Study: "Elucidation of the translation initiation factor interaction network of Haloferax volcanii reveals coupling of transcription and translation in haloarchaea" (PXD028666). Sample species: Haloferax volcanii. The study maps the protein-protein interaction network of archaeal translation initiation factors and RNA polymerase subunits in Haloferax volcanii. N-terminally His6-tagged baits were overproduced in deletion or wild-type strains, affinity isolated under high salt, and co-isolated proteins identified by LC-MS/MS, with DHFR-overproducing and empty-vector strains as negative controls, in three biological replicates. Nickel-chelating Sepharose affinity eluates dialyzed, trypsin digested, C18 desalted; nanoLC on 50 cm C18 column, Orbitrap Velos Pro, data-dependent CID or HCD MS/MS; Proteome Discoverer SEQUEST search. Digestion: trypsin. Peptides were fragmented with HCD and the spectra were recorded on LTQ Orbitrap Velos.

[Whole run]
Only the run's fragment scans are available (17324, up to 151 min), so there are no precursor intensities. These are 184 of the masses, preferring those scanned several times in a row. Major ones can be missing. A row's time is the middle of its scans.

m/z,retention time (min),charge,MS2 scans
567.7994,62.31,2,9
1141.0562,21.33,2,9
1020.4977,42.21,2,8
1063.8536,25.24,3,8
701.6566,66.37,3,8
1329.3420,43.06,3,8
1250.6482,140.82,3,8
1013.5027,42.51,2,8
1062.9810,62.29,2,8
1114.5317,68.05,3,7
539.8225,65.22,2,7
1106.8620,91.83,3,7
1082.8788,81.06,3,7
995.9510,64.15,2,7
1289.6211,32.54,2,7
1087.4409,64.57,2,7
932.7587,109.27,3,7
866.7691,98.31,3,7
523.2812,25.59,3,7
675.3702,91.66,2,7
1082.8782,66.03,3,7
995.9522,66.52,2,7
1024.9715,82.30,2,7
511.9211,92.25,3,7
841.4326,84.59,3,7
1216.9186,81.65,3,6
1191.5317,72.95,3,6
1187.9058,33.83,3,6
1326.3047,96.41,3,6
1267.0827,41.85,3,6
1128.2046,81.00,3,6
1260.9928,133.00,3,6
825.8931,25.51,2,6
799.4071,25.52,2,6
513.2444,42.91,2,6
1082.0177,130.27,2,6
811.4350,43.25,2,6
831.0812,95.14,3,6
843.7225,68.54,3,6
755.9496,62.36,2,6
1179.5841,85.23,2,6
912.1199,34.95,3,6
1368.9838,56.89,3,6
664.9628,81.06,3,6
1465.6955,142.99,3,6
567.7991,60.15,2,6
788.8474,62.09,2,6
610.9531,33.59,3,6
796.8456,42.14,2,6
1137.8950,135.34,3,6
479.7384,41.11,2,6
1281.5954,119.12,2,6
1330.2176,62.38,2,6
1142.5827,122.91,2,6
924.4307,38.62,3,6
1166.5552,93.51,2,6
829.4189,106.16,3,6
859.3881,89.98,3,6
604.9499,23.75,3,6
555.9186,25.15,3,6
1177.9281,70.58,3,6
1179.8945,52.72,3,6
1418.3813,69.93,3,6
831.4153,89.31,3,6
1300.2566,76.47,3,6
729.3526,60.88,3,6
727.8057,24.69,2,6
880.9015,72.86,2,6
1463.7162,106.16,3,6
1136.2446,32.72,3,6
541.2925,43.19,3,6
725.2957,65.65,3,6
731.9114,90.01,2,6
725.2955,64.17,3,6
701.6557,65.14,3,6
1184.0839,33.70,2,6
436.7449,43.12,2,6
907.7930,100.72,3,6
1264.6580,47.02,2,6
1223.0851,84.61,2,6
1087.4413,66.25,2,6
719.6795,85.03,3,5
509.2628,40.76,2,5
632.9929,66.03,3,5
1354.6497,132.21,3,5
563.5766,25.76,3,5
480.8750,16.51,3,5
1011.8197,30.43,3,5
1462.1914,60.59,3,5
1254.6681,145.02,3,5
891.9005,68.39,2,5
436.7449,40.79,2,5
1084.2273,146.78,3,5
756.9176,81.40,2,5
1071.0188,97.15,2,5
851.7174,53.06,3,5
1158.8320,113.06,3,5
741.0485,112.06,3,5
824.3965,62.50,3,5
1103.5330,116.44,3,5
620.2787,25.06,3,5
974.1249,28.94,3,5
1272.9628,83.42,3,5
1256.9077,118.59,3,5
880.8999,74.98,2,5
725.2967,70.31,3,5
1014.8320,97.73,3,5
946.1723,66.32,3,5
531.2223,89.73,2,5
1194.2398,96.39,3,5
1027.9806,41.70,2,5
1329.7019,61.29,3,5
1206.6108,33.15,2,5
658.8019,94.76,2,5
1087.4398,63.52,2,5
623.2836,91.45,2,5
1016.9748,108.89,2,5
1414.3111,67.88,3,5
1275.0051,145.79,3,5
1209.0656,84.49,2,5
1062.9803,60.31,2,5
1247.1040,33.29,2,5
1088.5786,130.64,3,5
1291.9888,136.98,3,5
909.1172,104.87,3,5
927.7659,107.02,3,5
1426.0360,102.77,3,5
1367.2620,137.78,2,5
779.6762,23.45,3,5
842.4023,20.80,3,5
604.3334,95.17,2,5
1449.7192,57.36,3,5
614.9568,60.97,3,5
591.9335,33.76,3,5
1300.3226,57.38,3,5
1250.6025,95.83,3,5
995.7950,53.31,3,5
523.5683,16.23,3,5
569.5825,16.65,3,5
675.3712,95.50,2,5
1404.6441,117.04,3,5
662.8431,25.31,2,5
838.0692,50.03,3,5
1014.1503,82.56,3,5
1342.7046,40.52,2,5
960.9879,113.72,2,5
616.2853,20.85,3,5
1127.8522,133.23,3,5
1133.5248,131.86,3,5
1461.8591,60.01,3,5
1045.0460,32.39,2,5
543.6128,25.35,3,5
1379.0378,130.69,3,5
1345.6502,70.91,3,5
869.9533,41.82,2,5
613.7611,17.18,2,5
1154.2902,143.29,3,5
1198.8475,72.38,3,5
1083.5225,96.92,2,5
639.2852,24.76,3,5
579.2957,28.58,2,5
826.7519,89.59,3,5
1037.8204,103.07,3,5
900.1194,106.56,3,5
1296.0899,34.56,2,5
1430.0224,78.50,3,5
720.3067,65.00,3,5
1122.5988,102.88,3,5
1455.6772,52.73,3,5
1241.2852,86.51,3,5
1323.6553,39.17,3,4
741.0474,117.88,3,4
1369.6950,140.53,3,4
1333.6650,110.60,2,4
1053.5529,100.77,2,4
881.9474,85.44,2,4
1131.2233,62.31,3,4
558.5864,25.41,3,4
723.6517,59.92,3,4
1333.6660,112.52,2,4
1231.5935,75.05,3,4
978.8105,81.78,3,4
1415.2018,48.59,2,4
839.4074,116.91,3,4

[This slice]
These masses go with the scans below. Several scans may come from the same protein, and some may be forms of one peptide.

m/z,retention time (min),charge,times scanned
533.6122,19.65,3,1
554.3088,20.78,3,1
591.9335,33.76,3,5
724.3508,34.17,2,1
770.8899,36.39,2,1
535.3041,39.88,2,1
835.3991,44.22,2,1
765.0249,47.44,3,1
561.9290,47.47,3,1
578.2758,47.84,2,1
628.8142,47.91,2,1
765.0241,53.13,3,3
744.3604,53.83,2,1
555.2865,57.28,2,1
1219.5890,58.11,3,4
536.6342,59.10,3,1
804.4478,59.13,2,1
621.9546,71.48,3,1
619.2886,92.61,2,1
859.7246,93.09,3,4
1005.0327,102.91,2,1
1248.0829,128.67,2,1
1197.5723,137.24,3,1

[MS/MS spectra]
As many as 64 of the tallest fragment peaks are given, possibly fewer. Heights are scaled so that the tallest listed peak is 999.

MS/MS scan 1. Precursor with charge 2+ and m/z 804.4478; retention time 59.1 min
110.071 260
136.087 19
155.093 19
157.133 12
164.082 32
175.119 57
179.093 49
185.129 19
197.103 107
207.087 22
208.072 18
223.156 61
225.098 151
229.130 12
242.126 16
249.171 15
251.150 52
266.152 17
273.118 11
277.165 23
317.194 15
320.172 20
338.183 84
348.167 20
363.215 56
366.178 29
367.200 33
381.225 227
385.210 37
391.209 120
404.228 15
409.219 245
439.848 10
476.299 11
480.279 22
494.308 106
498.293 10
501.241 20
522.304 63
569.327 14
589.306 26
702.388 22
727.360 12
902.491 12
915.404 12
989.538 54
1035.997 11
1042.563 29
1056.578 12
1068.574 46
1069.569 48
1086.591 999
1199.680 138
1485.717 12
Candidates:
#1 ALSHLPSVTIANSAAR [0.99]
Protein: Probable tRNA pseudouridine synthase B (truB, A0A8T5C8I7)
Identified fragments: imm(H) (110.071) | a2+ (157.133) | y1+ (175.119) | b2+ (185.129) | internal-SH-CO (197.103) | internal-SH-H2O (207.087) | internal-HL-CO (223.156) | internal-SH (225.098) | y2-NH3+ (229.130) | internal-HL (251.150) | internal-ANS (273.118) | y3+ (317.194) | internal-LSH-H2O (320.172) | internal-LSH (338.183) | a4+ (381.225) | internal-PSVT (385.210) | b4-H2O+ (391.209) | y4+ (404.228) | b4+ (409.219) | a5+ (494.308) | internal-PSVTI (498.293) | y5-NH3+ (501.241) | b5+ (522.304) | internal-PSVTIA (569.327) | y6+ (589.306) | y7+ (702.388) | y10+ (989.538) | y11-H2O+ (1068.574) | y11-NH3+ (1069.569) | y11+ (1086.591) | y12+ (1199.680)

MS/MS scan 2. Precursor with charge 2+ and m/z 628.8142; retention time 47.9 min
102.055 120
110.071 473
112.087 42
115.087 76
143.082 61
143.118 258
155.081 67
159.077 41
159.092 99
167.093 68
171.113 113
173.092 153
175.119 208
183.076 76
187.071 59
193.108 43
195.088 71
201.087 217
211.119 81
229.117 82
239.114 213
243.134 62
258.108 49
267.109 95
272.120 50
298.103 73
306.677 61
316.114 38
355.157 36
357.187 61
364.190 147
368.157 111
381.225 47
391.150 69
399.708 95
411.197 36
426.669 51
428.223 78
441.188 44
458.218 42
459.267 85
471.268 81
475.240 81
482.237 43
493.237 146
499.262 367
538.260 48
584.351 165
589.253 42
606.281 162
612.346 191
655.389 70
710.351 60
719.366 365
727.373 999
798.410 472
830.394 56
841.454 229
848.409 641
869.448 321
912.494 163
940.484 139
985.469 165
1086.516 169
Candidates:
#1 AVTHELMWNR [0.99]
Protein: RNB domain-containing ribonuclease (FQA18_14845, A0A558G808)
Identified fragments: imm(E) (102.055) | imm(H) (110.071) | imm(R-NH3) (112.087) | a2+ (143.118) | imm(W) (159.092) | b2+ (171.113) | y1+ (175.119) | internal-THE (368.157) | y3-NH3+ (458.218) | y3+ (475.240) | y7++ (493.237) | b5+ (538.260) | y4-NH3+ (589.253) | y4+ (606.281) | y5+ (719.366) | y6-H2O+ (830.394) | y6+ (848.409) | y7+ (985.469) | y8+ (1086.516)

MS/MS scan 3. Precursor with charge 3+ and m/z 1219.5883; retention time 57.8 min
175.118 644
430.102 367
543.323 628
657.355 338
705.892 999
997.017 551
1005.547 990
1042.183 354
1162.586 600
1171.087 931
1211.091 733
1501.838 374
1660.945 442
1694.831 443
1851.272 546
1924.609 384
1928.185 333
Candidates: unassigned

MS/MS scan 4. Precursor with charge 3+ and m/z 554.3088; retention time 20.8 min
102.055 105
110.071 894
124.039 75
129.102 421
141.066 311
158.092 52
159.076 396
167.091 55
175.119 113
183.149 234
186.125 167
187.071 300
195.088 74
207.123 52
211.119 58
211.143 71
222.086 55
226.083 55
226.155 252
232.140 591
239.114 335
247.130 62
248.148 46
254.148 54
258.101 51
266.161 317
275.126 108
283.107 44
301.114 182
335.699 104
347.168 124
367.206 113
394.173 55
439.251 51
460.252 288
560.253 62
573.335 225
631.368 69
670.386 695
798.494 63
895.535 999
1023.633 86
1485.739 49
Candidates:
#1 GENVTHKPKPILDGR [0.99]
Protein: FAD synthase (ribL, D4GVJ2)
Identified fragments: imm(E) (102.055) | imm(H) (110.071) | y1-NH3+ (158.092) | a2+ (159.076) | y1+ (175.119) | internal-PI-CO (183.149) | b2+ (187.071) | internal-TH-CO (211.119) | internal-PI (211.143) | internal-KP (226.155) | y2+ (232.140) | internal-TH (239.114) | internal-HK (266.161) | b3-H2O+ (283.107) | b3+ (301.114) | y6++ (335.699) | y3+ (347.168) | internal-THK (367.206) | y4+ (460.252) | y5+ (573.335) | y11++ (631.368) | y6+ (670.386) | y8+ (895.535) | y9+ (1023.633)

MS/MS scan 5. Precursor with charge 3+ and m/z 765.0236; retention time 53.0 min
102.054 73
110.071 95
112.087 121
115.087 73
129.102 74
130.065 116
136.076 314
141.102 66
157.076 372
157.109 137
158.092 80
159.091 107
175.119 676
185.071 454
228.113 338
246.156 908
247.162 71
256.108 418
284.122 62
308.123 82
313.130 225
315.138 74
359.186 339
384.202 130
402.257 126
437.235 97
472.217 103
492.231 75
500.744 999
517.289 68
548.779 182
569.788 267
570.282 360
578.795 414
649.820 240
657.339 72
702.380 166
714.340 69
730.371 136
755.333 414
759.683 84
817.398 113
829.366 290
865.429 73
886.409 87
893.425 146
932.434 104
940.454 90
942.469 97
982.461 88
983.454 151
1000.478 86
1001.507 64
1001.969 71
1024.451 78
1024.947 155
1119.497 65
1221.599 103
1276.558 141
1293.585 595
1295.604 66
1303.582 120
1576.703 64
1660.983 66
Candidates: no confident match

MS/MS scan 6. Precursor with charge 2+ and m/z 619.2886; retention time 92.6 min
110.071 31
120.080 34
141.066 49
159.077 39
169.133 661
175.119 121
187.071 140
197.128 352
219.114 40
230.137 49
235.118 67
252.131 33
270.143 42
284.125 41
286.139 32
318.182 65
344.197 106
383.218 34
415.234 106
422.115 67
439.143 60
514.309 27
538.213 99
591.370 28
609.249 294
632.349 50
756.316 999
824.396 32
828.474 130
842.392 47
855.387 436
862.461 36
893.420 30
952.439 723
Candidates: unknown

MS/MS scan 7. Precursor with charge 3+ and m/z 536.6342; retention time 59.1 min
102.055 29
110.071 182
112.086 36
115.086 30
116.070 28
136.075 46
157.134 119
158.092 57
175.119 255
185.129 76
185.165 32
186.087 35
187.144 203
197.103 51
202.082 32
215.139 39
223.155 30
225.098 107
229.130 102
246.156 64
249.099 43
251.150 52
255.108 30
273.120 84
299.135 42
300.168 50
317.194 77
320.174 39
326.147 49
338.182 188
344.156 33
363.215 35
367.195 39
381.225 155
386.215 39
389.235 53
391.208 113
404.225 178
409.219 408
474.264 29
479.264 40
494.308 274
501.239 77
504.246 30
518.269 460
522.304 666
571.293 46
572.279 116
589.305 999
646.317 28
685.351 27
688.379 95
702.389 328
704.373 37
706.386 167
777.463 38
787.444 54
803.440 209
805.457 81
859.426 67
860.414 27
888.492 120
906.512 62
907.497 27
The same neutral mass as scan 1, in a different charge state and at about the same time. Recurring here: scan 1's b2+, b4+, b5+, y1+, y3+, y4+, y6+ and y7+.
Candidates:
#1 ALSHLPSVTIANSAAR [0.99]
Protein: Probable tRNA pseudouridine synthase B (truB, A0A8T5C8I7)
Identified fragments: imm(H) (110.071) | imm(R-NH3) (112.086) | a2+ (157.134) | y1-NH3+ (158.092) | y1+ (175.119) | b2+ (185.129) | internal-AN (186.087) | internal-TI-CO (187.144) | internal-SH-CO (197.103) | internal-NS (202.082) | internal-TI (215.139) | internal-HL-CO (223.155) | internal-SH (225.098) | y2-NH3+ (229.130) | y2+ (246.156) | internal-HL (251.150) | internal-ANS-H2O (255.108) | internal-ANS (273.120) | y3-NH3+ (300.168) | y3+ (317.194) | internal-LSH-H2O (320.174) | internal-LSH (338.182) | internal-ANSA (344.156) | a4+ (381.225) | y4-H2O+ (386.215) | b4-H2O+ (391.208) | y4+ (404.225) | b4+ (409.219) | a5+ (494.308) | y5-NH3+ (501.239) | y5+ (518.269) | b5+ (522.304) | y6-H2O+ (571.293) | y6-NH3+ (572.279) | y6+ (589.305) | b7-H2O+ (688.379) | y7+ (702.389) | b7+ (706.386) | a8+ (777.463) | b8-H2O+ (787.444) | y8+ (803.440) | b8+ (805.457) | b9-H2O+ (888.492) | b9+ (906.512)

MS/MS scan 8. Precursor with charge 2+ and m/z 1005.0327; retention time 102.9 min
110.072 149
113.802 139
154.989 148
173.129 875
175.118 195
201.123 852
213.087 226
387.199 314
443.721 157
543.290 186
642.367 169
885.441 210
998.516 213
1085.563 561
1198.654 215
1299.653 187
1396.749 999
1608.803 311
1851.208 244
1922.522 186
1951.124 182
Candidates:
#1 TVISPDPTLSLNEVGVPDR [0.99]
Protein: DNA-directed RNA polymerase subunit Rpo1N (rpo1N, A0A558GC89)
Identified fragments: a2+ (173.129) | y1+ (175.118) | b2+ (201.123) | internal-PD (213.087) | y3+ (387.199) | y5+ (543.290) | y6+ (642.367) | y8+ (885.441) | y9+ (998.516) | y10+ (1085.563) | y11+ (1198.654) | y13+ (1396.749) | y15+ (1608.803)

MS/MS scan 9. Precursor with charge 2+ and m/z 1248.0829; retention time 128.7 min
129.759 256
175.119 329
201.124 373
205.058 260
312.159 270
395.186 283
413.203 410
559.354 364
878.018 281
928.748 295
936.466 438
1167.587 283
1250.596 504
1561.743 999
Candidates:
#1 DLTTWTTDPVDAQDFDDALSIR [0.60]
Protein: RNB domain-containing ribonuclease (FQA18_14845, A0A558G808), if the peptide is right
Identified fragments: y1+ (175.119) | a2+ (201.124) | b4-H2O+ (413.203) | y5+ (559.354) | y8+ (936.466) | y11+ (1250.596) | y14+ (1561.743)

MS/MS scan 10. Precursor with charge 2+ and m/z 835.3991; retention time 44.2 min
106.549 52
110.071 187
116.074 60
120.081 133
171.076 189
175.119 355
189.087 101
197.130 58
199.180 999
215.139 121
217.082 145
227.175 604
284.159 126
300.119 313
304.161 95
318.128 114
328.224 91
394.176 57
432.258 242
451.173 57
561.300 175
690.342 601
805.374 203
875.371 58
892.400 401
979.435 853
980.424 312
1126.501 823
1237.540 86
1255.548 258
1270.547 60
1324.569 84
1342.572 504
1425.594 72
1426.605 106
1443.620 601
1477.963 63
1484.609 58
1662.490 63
Candidates:
#1 ILTSEFSSDEEKER [0.99]
Protein: DNA-directed RNA polymerase subunit Rpo1N (rpo1N, A0A558GC89)
Identified fragments: imm(F) (120.081) | internal-TS-H2O (171.076) | y1+ (175.119) | internal-TS (189.087) | internal-LT-H2O (197.130) | a2+ (199.180) | internal-LT (215.139) | internal-SE (217.082) | b2+ (227.175) | internal-TSE-H2O (300.119) | y2+ (304.161) | internal-TSE (318.128) | b3+ (328.224) | y3+ (432.258) | y4+ (561.300) | y5+ (690.342) | y6+ (805.374) | y7-NH3+ (875.371) | y7+ (892.400) | y8+ (979.435) | y9+ (1126.501) | y10-H2O+ (1237.540) | y10+ (1255.548) | y11-H2O+ (1324.569) | y11+ (1342.572) | y12-NH3+ (1426.605) | y12+ (1443.620)

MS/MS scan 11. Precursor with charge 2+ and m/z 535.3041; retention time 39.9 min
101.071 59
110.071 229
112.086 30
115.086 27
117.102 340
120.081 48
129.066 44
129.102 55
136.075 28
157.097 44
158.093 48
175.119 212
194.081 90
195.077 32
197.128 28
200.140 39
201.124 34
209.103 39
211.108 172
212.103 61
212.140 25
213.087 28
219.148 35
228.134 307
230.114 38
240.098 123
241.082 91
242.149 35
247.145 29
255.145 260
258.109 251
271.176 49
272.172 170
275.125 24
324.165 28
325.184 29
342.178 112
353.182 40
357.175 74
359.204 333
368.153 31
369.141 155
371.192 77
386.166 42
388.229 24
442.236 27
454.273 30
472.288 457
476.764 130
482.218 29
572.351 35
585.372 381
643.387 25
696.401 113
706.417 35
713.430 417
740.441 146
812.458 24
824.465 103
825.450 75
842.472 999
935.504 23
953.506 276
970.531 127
Candidates:
#1 VQEQILSPR [0.99]
Protein: DNA-directed RNA polymerase subunit Rpo1N (rpo1N, A0A558GC89)
Identified fragments: imm(Q) (101.071) | imm(R-NH3) (112.086) | y1-NH3+ (158.093) | y1+ (175.119) | a2+ (200.140) | internal-LS (201.124) | b2-NH3+ (211.108) | b2+ (228.134) | internal-QE-CO (230.114) | internal-QE-H2O (240.098) | internal-QI (242.149) | y2-NH3+ (255.145) | internal-QE (258.109) | y2+ (272.172) | y3-NH3+ (342.178) | internal-EQI-H2O (353.182) | b3+ (357.175) | y3+ (359.204) | internal-QEQ-H2O (368.153) | internal-EQI (371.192) | internal-QEQ (386.166) | y4-H2O+ (454.273) | y4+ (472.288) | y8-H2O++ (476.764) | y5+ (585.372) | y6-NH3+ (696.401) | y6+ (713.430) | y7-H2O+ (824.465) | y7-NH3+ (825.450) | y7+ (842.472) | y8-NH3+ (953.506) | y8+ (970.531)

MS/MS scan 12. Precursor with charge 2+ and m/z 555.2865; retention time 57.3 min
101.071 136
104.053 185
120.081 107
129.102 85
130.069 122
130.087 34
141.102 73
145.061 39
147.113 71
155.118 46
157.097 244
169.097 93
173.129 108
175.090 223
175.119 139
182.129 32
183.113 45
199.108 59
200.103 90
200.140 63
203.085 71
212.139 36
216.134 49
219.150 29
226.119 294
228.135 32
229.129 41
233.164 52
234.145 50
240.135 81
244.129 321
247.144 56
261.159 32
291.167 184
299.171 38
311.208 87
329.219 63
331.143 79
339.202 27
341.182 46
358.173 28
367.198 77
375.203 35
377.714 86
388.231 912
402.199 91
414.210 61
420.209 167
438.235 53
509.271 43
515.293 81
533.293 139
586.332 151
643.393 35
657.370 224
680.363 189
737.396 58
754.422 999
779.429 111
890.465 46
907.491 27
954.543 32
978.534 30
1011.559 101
Candidates:
#1 MAQVFLEGSK [0.99]
Protein: Probable tRNA pseudouridine synthase B (truB, A0A8T5C8I7)
Identified fragments: imm(Q) (101.071) | imm(M) (104.053) | imm(F) (120.081) | y1-H2O+ (129.102) | y1-NH3+ (130.087) | y1+ (147.113) | a2+ (175.090) | b2+ (203.085) | y2-H2O+ (216.134) | y2+ (234.145) | y3+ (291.167) | internal-AQV (299.171) | b3+ (331.143) | internal-QVF (375.203) | y4-H2O+ (402.199) | y4+ (420.209) | y5+ (533.293) | y6+ (680.363) | y7+ (779.429) | y8-NH3+ (890.465) | y8+ (907.491) | y9+ (978.534)

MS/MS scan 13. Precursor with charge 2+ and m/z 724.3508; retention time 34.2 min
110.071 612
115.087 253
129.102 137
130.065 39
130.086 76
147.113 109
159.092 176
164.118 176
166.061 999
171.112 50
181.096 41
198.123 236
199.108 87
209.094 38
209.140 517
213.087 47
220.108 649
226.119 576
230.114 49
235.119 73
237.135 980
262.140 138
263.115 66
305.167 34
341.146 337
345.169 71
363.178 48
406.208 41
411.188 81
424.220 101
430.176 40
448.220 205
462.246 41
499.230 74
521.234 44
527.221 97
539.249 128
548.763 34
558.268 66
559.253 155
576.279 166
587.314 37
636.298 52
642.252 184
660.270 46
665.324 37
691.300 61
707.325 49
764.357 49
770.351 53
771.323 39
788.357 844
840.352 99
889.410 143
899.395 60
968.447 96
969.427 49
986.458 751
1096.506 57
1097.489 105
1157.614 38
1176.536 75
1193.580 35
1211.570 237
Candidates:
#1 VHPQPTPDQWDK [0.99]
Protein: RNB domain-containing ribonuclease (FQA18_14845, A0A558G808)
Identified fragments: imm(H) (110.071) | y1-H2O+ (129.102) | y1-NH3+ (130.086) | y1+ (147.113) | imm(W) (159.092) | internal-PT-CO (171.112) | internal-PT-H2O (181.096) | internal-PQ-CO (198.123) | internal-PT (199.108) | a2+ (209.140) | internal-PD (213.087) | internal-PQ (226.119) | internal-HP (235.119) | b2+ (237.135) | y2+ (262.140) | internal-PDQ (341.146) | internal-HPQ (363.178) | internal-PTPD (411.188) | internal-PQPT (424.220) | internal-DQW (430.176) | y3+ (448.220) | b4+ (462.246) | internal-PTPDQ (539.249) | y4-H2O+ (558.268) | y4-NH3+ (559.253) | y4+ (576.279) | internal-PQPTPD (636.298) | internal-PDQWD (642.252) | y5+ (691.300) | y6-H2O+ (770.351) | y6+ (788.357) | y7+ (889.410) | y8-H2O+ (968.447) | y8-NH3+ (969.427) | y8+ (986.458) | y9-H2O+ (1096.506) | y9-NH3+ (1097.489) | y10+ (1211.570)

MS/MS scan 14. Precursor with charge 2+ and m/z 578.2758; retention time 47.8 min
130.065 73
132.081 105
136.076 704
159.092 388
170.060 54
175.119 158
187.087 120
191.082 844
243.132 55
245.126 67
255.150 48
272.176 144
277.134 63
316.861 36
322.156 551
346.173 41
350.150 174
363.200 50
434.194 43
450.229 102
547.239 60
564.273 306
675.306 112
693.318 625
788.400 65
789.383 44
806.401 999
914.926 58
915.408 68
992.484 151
Candidates:
#1 YWIENSTSR [0.99]
Protein: PstS family phosphate ABC transporter substrate-binding protein (JK351_13125, A0A8T5D0W3)
Identified fragments: imm(Y) (136.076) | imm(W) (159.092) | y1+ (175.119) | internal-IE (243.132) | y2-NH3+ (245.126) | a2+ (322.156) | y3-NH3+ (346.173) | b2+ (350.150) | y3+ (363.200) | y4+ (450.229) | y5+ (564.273) | y6-H2O+ (675.306) | y6+ (693.318) | y7+ (806.401) | y8+ (992.484)

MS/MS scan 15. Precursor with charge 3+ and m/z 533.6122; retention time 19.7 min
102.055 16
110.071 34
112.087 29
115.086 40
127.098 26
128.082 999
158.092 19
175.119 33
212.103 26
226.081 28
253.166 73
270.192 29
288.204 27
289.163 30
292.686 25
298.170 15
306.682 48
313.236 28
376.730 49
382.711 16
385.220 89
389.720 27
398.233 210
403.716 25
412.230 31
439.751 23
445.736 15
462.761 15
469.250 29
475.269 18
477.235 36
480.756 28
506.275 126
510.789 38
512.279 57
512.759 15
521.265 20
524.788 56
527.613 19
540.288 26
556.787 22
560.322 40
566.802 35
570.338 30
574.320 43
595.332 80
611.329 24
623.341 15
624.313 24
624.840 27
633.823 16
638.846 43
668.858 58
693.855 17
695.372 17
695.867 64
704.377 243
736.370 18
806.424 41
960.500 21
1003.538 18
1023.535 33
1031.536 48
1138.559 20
Candidates: unassigned

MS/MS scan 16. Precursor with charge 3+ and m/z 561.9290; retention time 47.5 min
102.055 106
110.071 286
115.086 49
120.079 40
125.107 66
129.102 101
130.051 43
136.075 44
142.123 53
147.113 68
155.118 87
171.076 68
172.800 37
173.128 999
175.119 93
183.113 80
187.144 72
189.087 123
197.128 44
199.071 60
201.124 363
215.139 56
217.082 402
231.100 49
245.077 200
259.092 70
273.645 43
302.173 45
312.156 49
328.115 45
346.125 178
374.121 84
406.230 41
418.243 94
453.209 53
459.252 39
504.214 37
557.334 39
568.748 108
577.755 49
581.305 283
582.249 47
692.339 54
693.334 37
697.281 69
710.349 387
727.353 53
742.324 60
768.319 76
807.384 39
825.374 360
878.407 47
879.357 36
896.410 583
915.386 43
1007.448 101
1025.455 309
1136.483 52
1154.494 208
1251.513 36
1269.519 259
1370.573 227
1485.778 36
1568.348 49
Candidates:
#1 LSLTDEEADEYRDK [0.99]
Protein: DNA-directed RNA polymerase subunit Rpo1N (rpo1N, A0A558GC89)
Identified fragments: imm(E) (102.055) | y1-H2O+ (129.102) | imm(Y) (136.075) | y1+ (147.113) | a2+ (173.128) | b2-H2O+ (183.113) | internal-LT-CO (187.144) | internal-TD-CO (189.087) | internal-LT-H2O (197.128) | internal-TD-H2O (199.071) | b2+ (201.124) | internal-LT (215.139) | internal-TD (217.082) | internal-DE (245.077) | internal-EE (259.092) | internal-SLT (302.173) | internal-TDE-H2O (328.115) | internal-TDE (346.125) | internal-DEE (374.121) | y3+ (418.243) | y9-H2O++ (568.748) | y9++ (577.755) | y4+ (581.305) | y5-H2O+ (692.339) | y5+ (710.349) | y12++ (742.324) | y6+ (825.374) | y7-H2O+ (878.407) | y7+ (896.410) | y8-H2O+ (1007.448) | y8+ (1025.455) | y9-H2O+ (1136.483) | y9+ (1154.494) | y10-H2O+ (1251.513) | y10+ (1269.519) | y11+ (1370.573)

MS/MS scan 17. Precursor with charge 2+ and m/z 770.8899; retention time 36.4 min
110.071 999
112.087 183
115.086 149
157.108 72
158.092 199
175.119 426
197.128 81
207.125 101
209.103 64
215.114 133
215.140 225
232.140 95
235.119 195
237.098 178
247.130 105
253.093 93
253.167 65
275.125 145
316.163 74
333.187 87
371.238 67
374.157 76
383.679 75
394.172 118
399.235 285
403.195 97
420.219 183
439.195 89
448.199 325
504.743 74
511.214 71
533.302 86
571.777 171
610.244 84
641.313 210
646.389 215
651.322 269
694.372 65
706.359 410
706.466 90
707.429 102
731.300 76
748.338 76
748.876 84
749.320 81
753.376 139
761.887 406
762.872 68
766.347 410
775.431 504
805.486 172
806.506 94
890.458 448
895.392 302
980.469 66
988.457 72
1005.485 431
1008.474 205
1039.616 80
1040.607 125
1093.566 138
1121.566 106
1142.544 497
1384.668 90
Candidates:
#1 ELRHDDELLSTGR [0.99]
Protein: FAD synthase (ribL, D4GVJ2)
Identified fragments: imm(H) (110.071) | imm(R-NH3) (112.087) | y1-H2O+ (157.108) | y1-NH3+ (158.092) | y1+ (175.119) | y2-NH3+ (215.114) | a2+ (215.140) | y2+ (232.140) | internal-HD (253.093) | y3-NH3+ (316.163) | y3+ (333.187) | a3+ (371.238) | b6++ (383.679) | b3+ (399.235) | y4-NH3+ (403.195) | y4+ (420.219) | b7-H2O++ (439.195) | b7++ (448.199) | b8++ (504.743) | y5+ (533.302) | y10++ (571.777) | y11-NH3++ (641.313) | y6+ (646.389) | b5+ (651.322) | b6-H2O+ (748.338) | b6-NH3+ (749.320) | prec-H2O++ (761.887) | b6+ (766.347) | y7+ (775.431) | y8+ (890.458) | b7+ (895.392) | y9-NH3+ (988.457) | y9+ (1005.485) | b8+ (1008.474) | a9+ (1093.566) | b9+ (1121.566) | y10+ (1142.544)

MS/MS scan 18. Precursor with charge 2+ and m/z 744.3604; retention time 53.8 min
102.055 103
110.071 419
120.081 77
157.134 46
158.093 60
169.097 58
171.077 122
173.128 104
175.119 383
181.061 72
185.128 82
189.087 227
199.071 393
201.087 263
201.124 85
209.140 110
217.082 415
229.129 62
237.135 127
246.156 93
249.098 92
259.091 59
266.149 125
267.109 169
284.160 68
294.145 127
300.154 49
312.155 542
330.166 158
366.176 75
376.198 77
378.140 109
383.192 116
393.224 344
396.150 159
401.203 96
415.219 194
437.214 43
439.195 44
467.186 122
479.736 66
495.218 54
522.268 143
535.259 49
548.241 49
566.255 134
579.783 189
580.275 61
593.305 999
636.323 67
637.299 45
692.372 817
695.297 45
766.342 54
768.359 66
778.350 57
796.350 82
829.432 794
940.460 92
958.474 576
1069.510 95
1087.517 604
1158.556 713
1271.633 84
Candidates:
#1 ESLAEEHVAEFAR [0.99]
Protein: PstS family phosphate ABC transporter substrate-binding protein (JK351_13125, A0A8T5D0W3)
Identified fragments: a1+ (102.055) | imm(H) (110.071) | imm(F) (120.081) | internal-LA-CO (157.134) | y1-NH3+ (158.093) | internal-SL-CO (173.128) | y1+ (175.119) | internal-LA (185.128) | a2+ (189.087) | b2-H2O+ (199.071) | internal-AE (201.087) | internal-SL (201.124) | internal-HV-CO (209.140) | b2+ (217.082) | y2-NH3+ (229.129) | internal-HV (237.135) | y2+ (246.156) | internal-EH-H2O (249.098) | internal-EE (259.091) | internal-EH (267.109) | internal-VAE (300.154) | b3-H2O+ (312.155) | b3+ (330.166) | internal-EHV (366.176) | y3-NH3+ (376.198) | internal-EEH-H2O (378.140) | b4-H2O+ (383.192) | y3+ (393.224) | internal-EEH (396.150) | b4+ (401.203) | y7++ (415.219) | internal-EHVA (437.214) | internal-AEEH (467.186) | y8++ (479.736) | internal-EEHV (495.218) | y4+ (522.268) | y9-H2O++ (535.259) | y10++ (579.783) | y5+ (593.305) | y11++ (636.323) | y6+ (692.372) | b7+ (796.350) | y7+ (829.432) | y8-H2O+ (940.460) | y8+ (958.474) | y9-H2O+ (1069.510) | y9+ (1087.517) | y10+ (1158.556) | y11+ (1271.633)

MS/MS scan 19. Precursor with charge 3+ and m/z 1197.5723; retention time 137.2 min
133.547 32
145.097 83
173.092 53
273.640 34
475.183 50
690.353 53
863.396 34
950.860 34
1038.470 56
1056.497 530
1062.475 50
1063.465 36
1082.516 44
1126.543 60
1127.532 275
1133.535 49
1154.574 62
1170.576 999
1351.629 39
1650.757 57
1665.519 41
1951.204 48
Candidates:
#1 TATDPFDDADLATLHDLKDALAFAAEGDESWLR [0.60]
Protein: Probable tRNA pseudouridine synthase B (truB, A0A8T5C8I7), if the peptide is right
Identified fragments: a2+ (145.097) | b2+ (173.092) | internal-DPFD (475.183) | y5+ (690.353) | y9+ (1062.475) | y10+ (1133.535) | y21-H2O++ (1170.576) | y12+ (1351.629) | y15+ (1650.757)

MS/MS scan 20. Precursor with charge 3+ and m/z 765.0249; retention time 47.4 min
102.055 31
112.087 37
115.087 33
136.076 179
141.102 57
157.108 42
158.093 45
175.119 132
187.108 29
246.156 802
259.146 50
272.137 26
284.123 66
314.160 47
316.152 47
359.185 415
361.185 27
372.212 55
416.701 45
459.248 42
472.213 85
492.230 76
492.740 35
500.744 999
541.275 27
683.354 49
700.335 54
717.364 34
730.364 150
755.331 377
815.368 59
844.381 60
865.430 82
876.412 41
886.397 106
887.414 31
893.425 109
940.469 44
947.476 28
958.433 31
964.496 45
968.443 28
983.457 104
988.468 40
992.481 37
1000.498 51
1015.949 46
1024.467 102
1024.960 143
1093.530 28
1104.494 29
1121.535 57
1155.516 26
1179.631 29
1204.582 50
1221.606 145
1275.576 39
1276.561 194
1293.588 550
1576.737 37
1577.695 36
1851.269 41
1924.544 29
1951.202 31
Candidates: unknown

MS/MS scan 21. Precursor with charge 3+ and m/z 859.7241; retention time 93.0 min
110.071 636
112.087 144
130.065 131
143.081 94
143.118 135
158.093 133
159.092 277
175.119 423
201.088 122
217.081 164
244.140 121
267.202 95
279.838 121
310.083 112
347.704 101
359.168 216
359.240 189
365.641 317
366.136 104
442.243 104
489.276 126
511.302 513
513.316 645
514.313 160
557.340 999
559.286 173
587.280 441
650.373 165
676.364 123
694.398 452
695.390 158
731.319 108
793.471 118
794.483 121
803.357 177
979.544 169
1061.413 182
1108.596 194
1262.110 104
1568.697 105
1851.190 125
Candidates: unassigned

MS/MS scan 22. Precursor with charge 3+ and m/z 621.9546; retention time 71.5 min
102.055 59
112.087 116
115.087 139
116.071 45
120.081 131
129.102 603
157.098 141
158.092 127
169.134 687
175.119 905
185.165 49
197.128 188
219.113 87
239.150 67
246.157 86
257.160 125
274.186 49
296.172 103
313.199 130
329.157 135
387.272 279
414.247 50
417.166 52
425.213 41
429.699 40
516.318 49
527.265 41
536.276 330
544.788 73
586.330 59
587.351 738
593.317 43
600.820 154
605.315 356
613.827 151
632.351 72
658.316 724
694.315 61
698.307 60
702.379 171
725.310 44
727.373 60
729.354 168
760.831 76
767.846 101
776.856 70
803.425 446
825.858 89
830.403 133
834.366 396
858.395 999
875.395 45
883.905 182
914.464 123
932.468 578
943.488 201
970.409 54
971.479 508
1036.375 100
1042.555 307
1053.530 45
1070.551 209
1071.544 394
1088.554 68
Candidates: no reliable match

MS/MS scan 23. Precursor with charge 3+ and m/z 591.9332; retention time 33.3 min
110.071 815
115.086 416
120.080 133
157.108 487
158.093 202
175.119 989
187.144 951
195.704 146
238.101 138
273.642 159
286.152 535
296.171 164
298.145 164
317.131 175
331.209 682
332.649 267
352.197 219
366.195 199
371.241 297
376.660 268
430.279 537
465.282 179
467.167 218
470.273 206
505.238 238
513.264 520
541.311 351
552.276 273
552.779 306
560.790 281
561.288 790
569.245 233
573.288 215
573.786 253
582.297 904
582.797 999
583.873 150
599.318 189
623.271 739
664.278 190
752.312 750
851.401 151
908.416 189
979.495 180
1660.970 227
Candidates: no peptide assigned

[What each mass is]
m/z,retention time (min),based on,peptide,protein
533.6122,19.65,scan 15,unknown,-
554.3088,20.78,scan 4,GENVTHKPKPILDGR,ribL
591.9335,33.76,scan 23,unknown,-
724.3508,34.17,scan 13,VHPQPTPDQWDK,RNB domain-containing ribonuclease (A0A558G808)
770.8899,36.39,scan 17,ELRHDDELLSTGR,ribL
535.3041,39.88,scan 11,VQEQILSPR,rpo1N
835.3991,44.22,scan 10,ILTSEFSSDEEKER,rpo1N
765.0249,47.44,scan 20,unknown,-
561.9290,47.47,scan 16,LSLTDEEADEYRDK,rpo1N
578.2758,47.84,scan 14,YWIENSTSR,PstS family phosphate ABC transporter substrate-binding protein (A0A8T5D0W3)
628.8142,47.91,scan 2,AVTHELMWNR,RNB domain-containing ribonuclease (A0A558G808)
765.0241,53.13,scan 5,unknown,-
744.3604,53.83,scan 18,ESLAEEHVAEFAR,PstS family phosphate ABC transporter substrate-binding protein (A0A8T5D0W3)
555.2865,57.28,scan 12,MAQVFLEGSK,truB
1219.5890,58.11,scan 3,unknown,-
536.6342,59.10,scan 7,ALSHLPSVTIANSAAR,truB
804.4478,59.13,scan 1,ALSHLPSVTIANSAAR,truB
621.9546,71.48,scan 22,unknown,-
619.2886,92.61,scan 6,unknown,-
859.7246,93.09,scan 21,unknown,-
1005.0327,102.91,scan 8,TVISPDPTLSLNEVGVPDR,rpo1N
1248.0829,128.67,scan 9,DLTTWTTDPVDAQDFDDALSIR (uncertain),"RNB domain-containing ribonuclease (A0A558G808), if the peptide is right"
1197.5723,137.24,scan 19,TATDPFDDADLATLHDLKDALAFAAEGDESWLR (uncertain),"truB, if the peptide is right"

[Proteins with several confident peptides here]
- Scans 1, 7 and 12: 2 peptides of Probable tRNA pseudouridine synthase B (truB, A0A8T5C8I7). These scans cover residues 70-79 and 214-229 of its 289 residues. Scan 19 may belong here too.
- Scans 2 and 13: 2 peptides of RNB domain-containing ribonuclease (FQA18_14845, A0A558G808). These scans cover residues 255-264 and 272-283 of its 439 residues. Scan 9 may belong here too.
- Scans 4 and 17: 2 peptides of FAD synthase (ribL, D4GVJ2). These scans cover residues 38-52 and 120-132 of its 142 residues.
- Scans 8, 10, 11 and 16: 4 peptides of DNA-directed RNA polymerase subunit Rpo1N (rpo1N, A0A558GC89). These scans cover residues 105-118, 394-412, 551-559 and 932-945 of its 974 residues.
- Scans 14 and 18: 2 peptides of PstS family phosphate ABC transporter substrate-binding protein (JK351_13125, A0A8T5D0W3). These scans cover residues 292-313 of its 345 residues.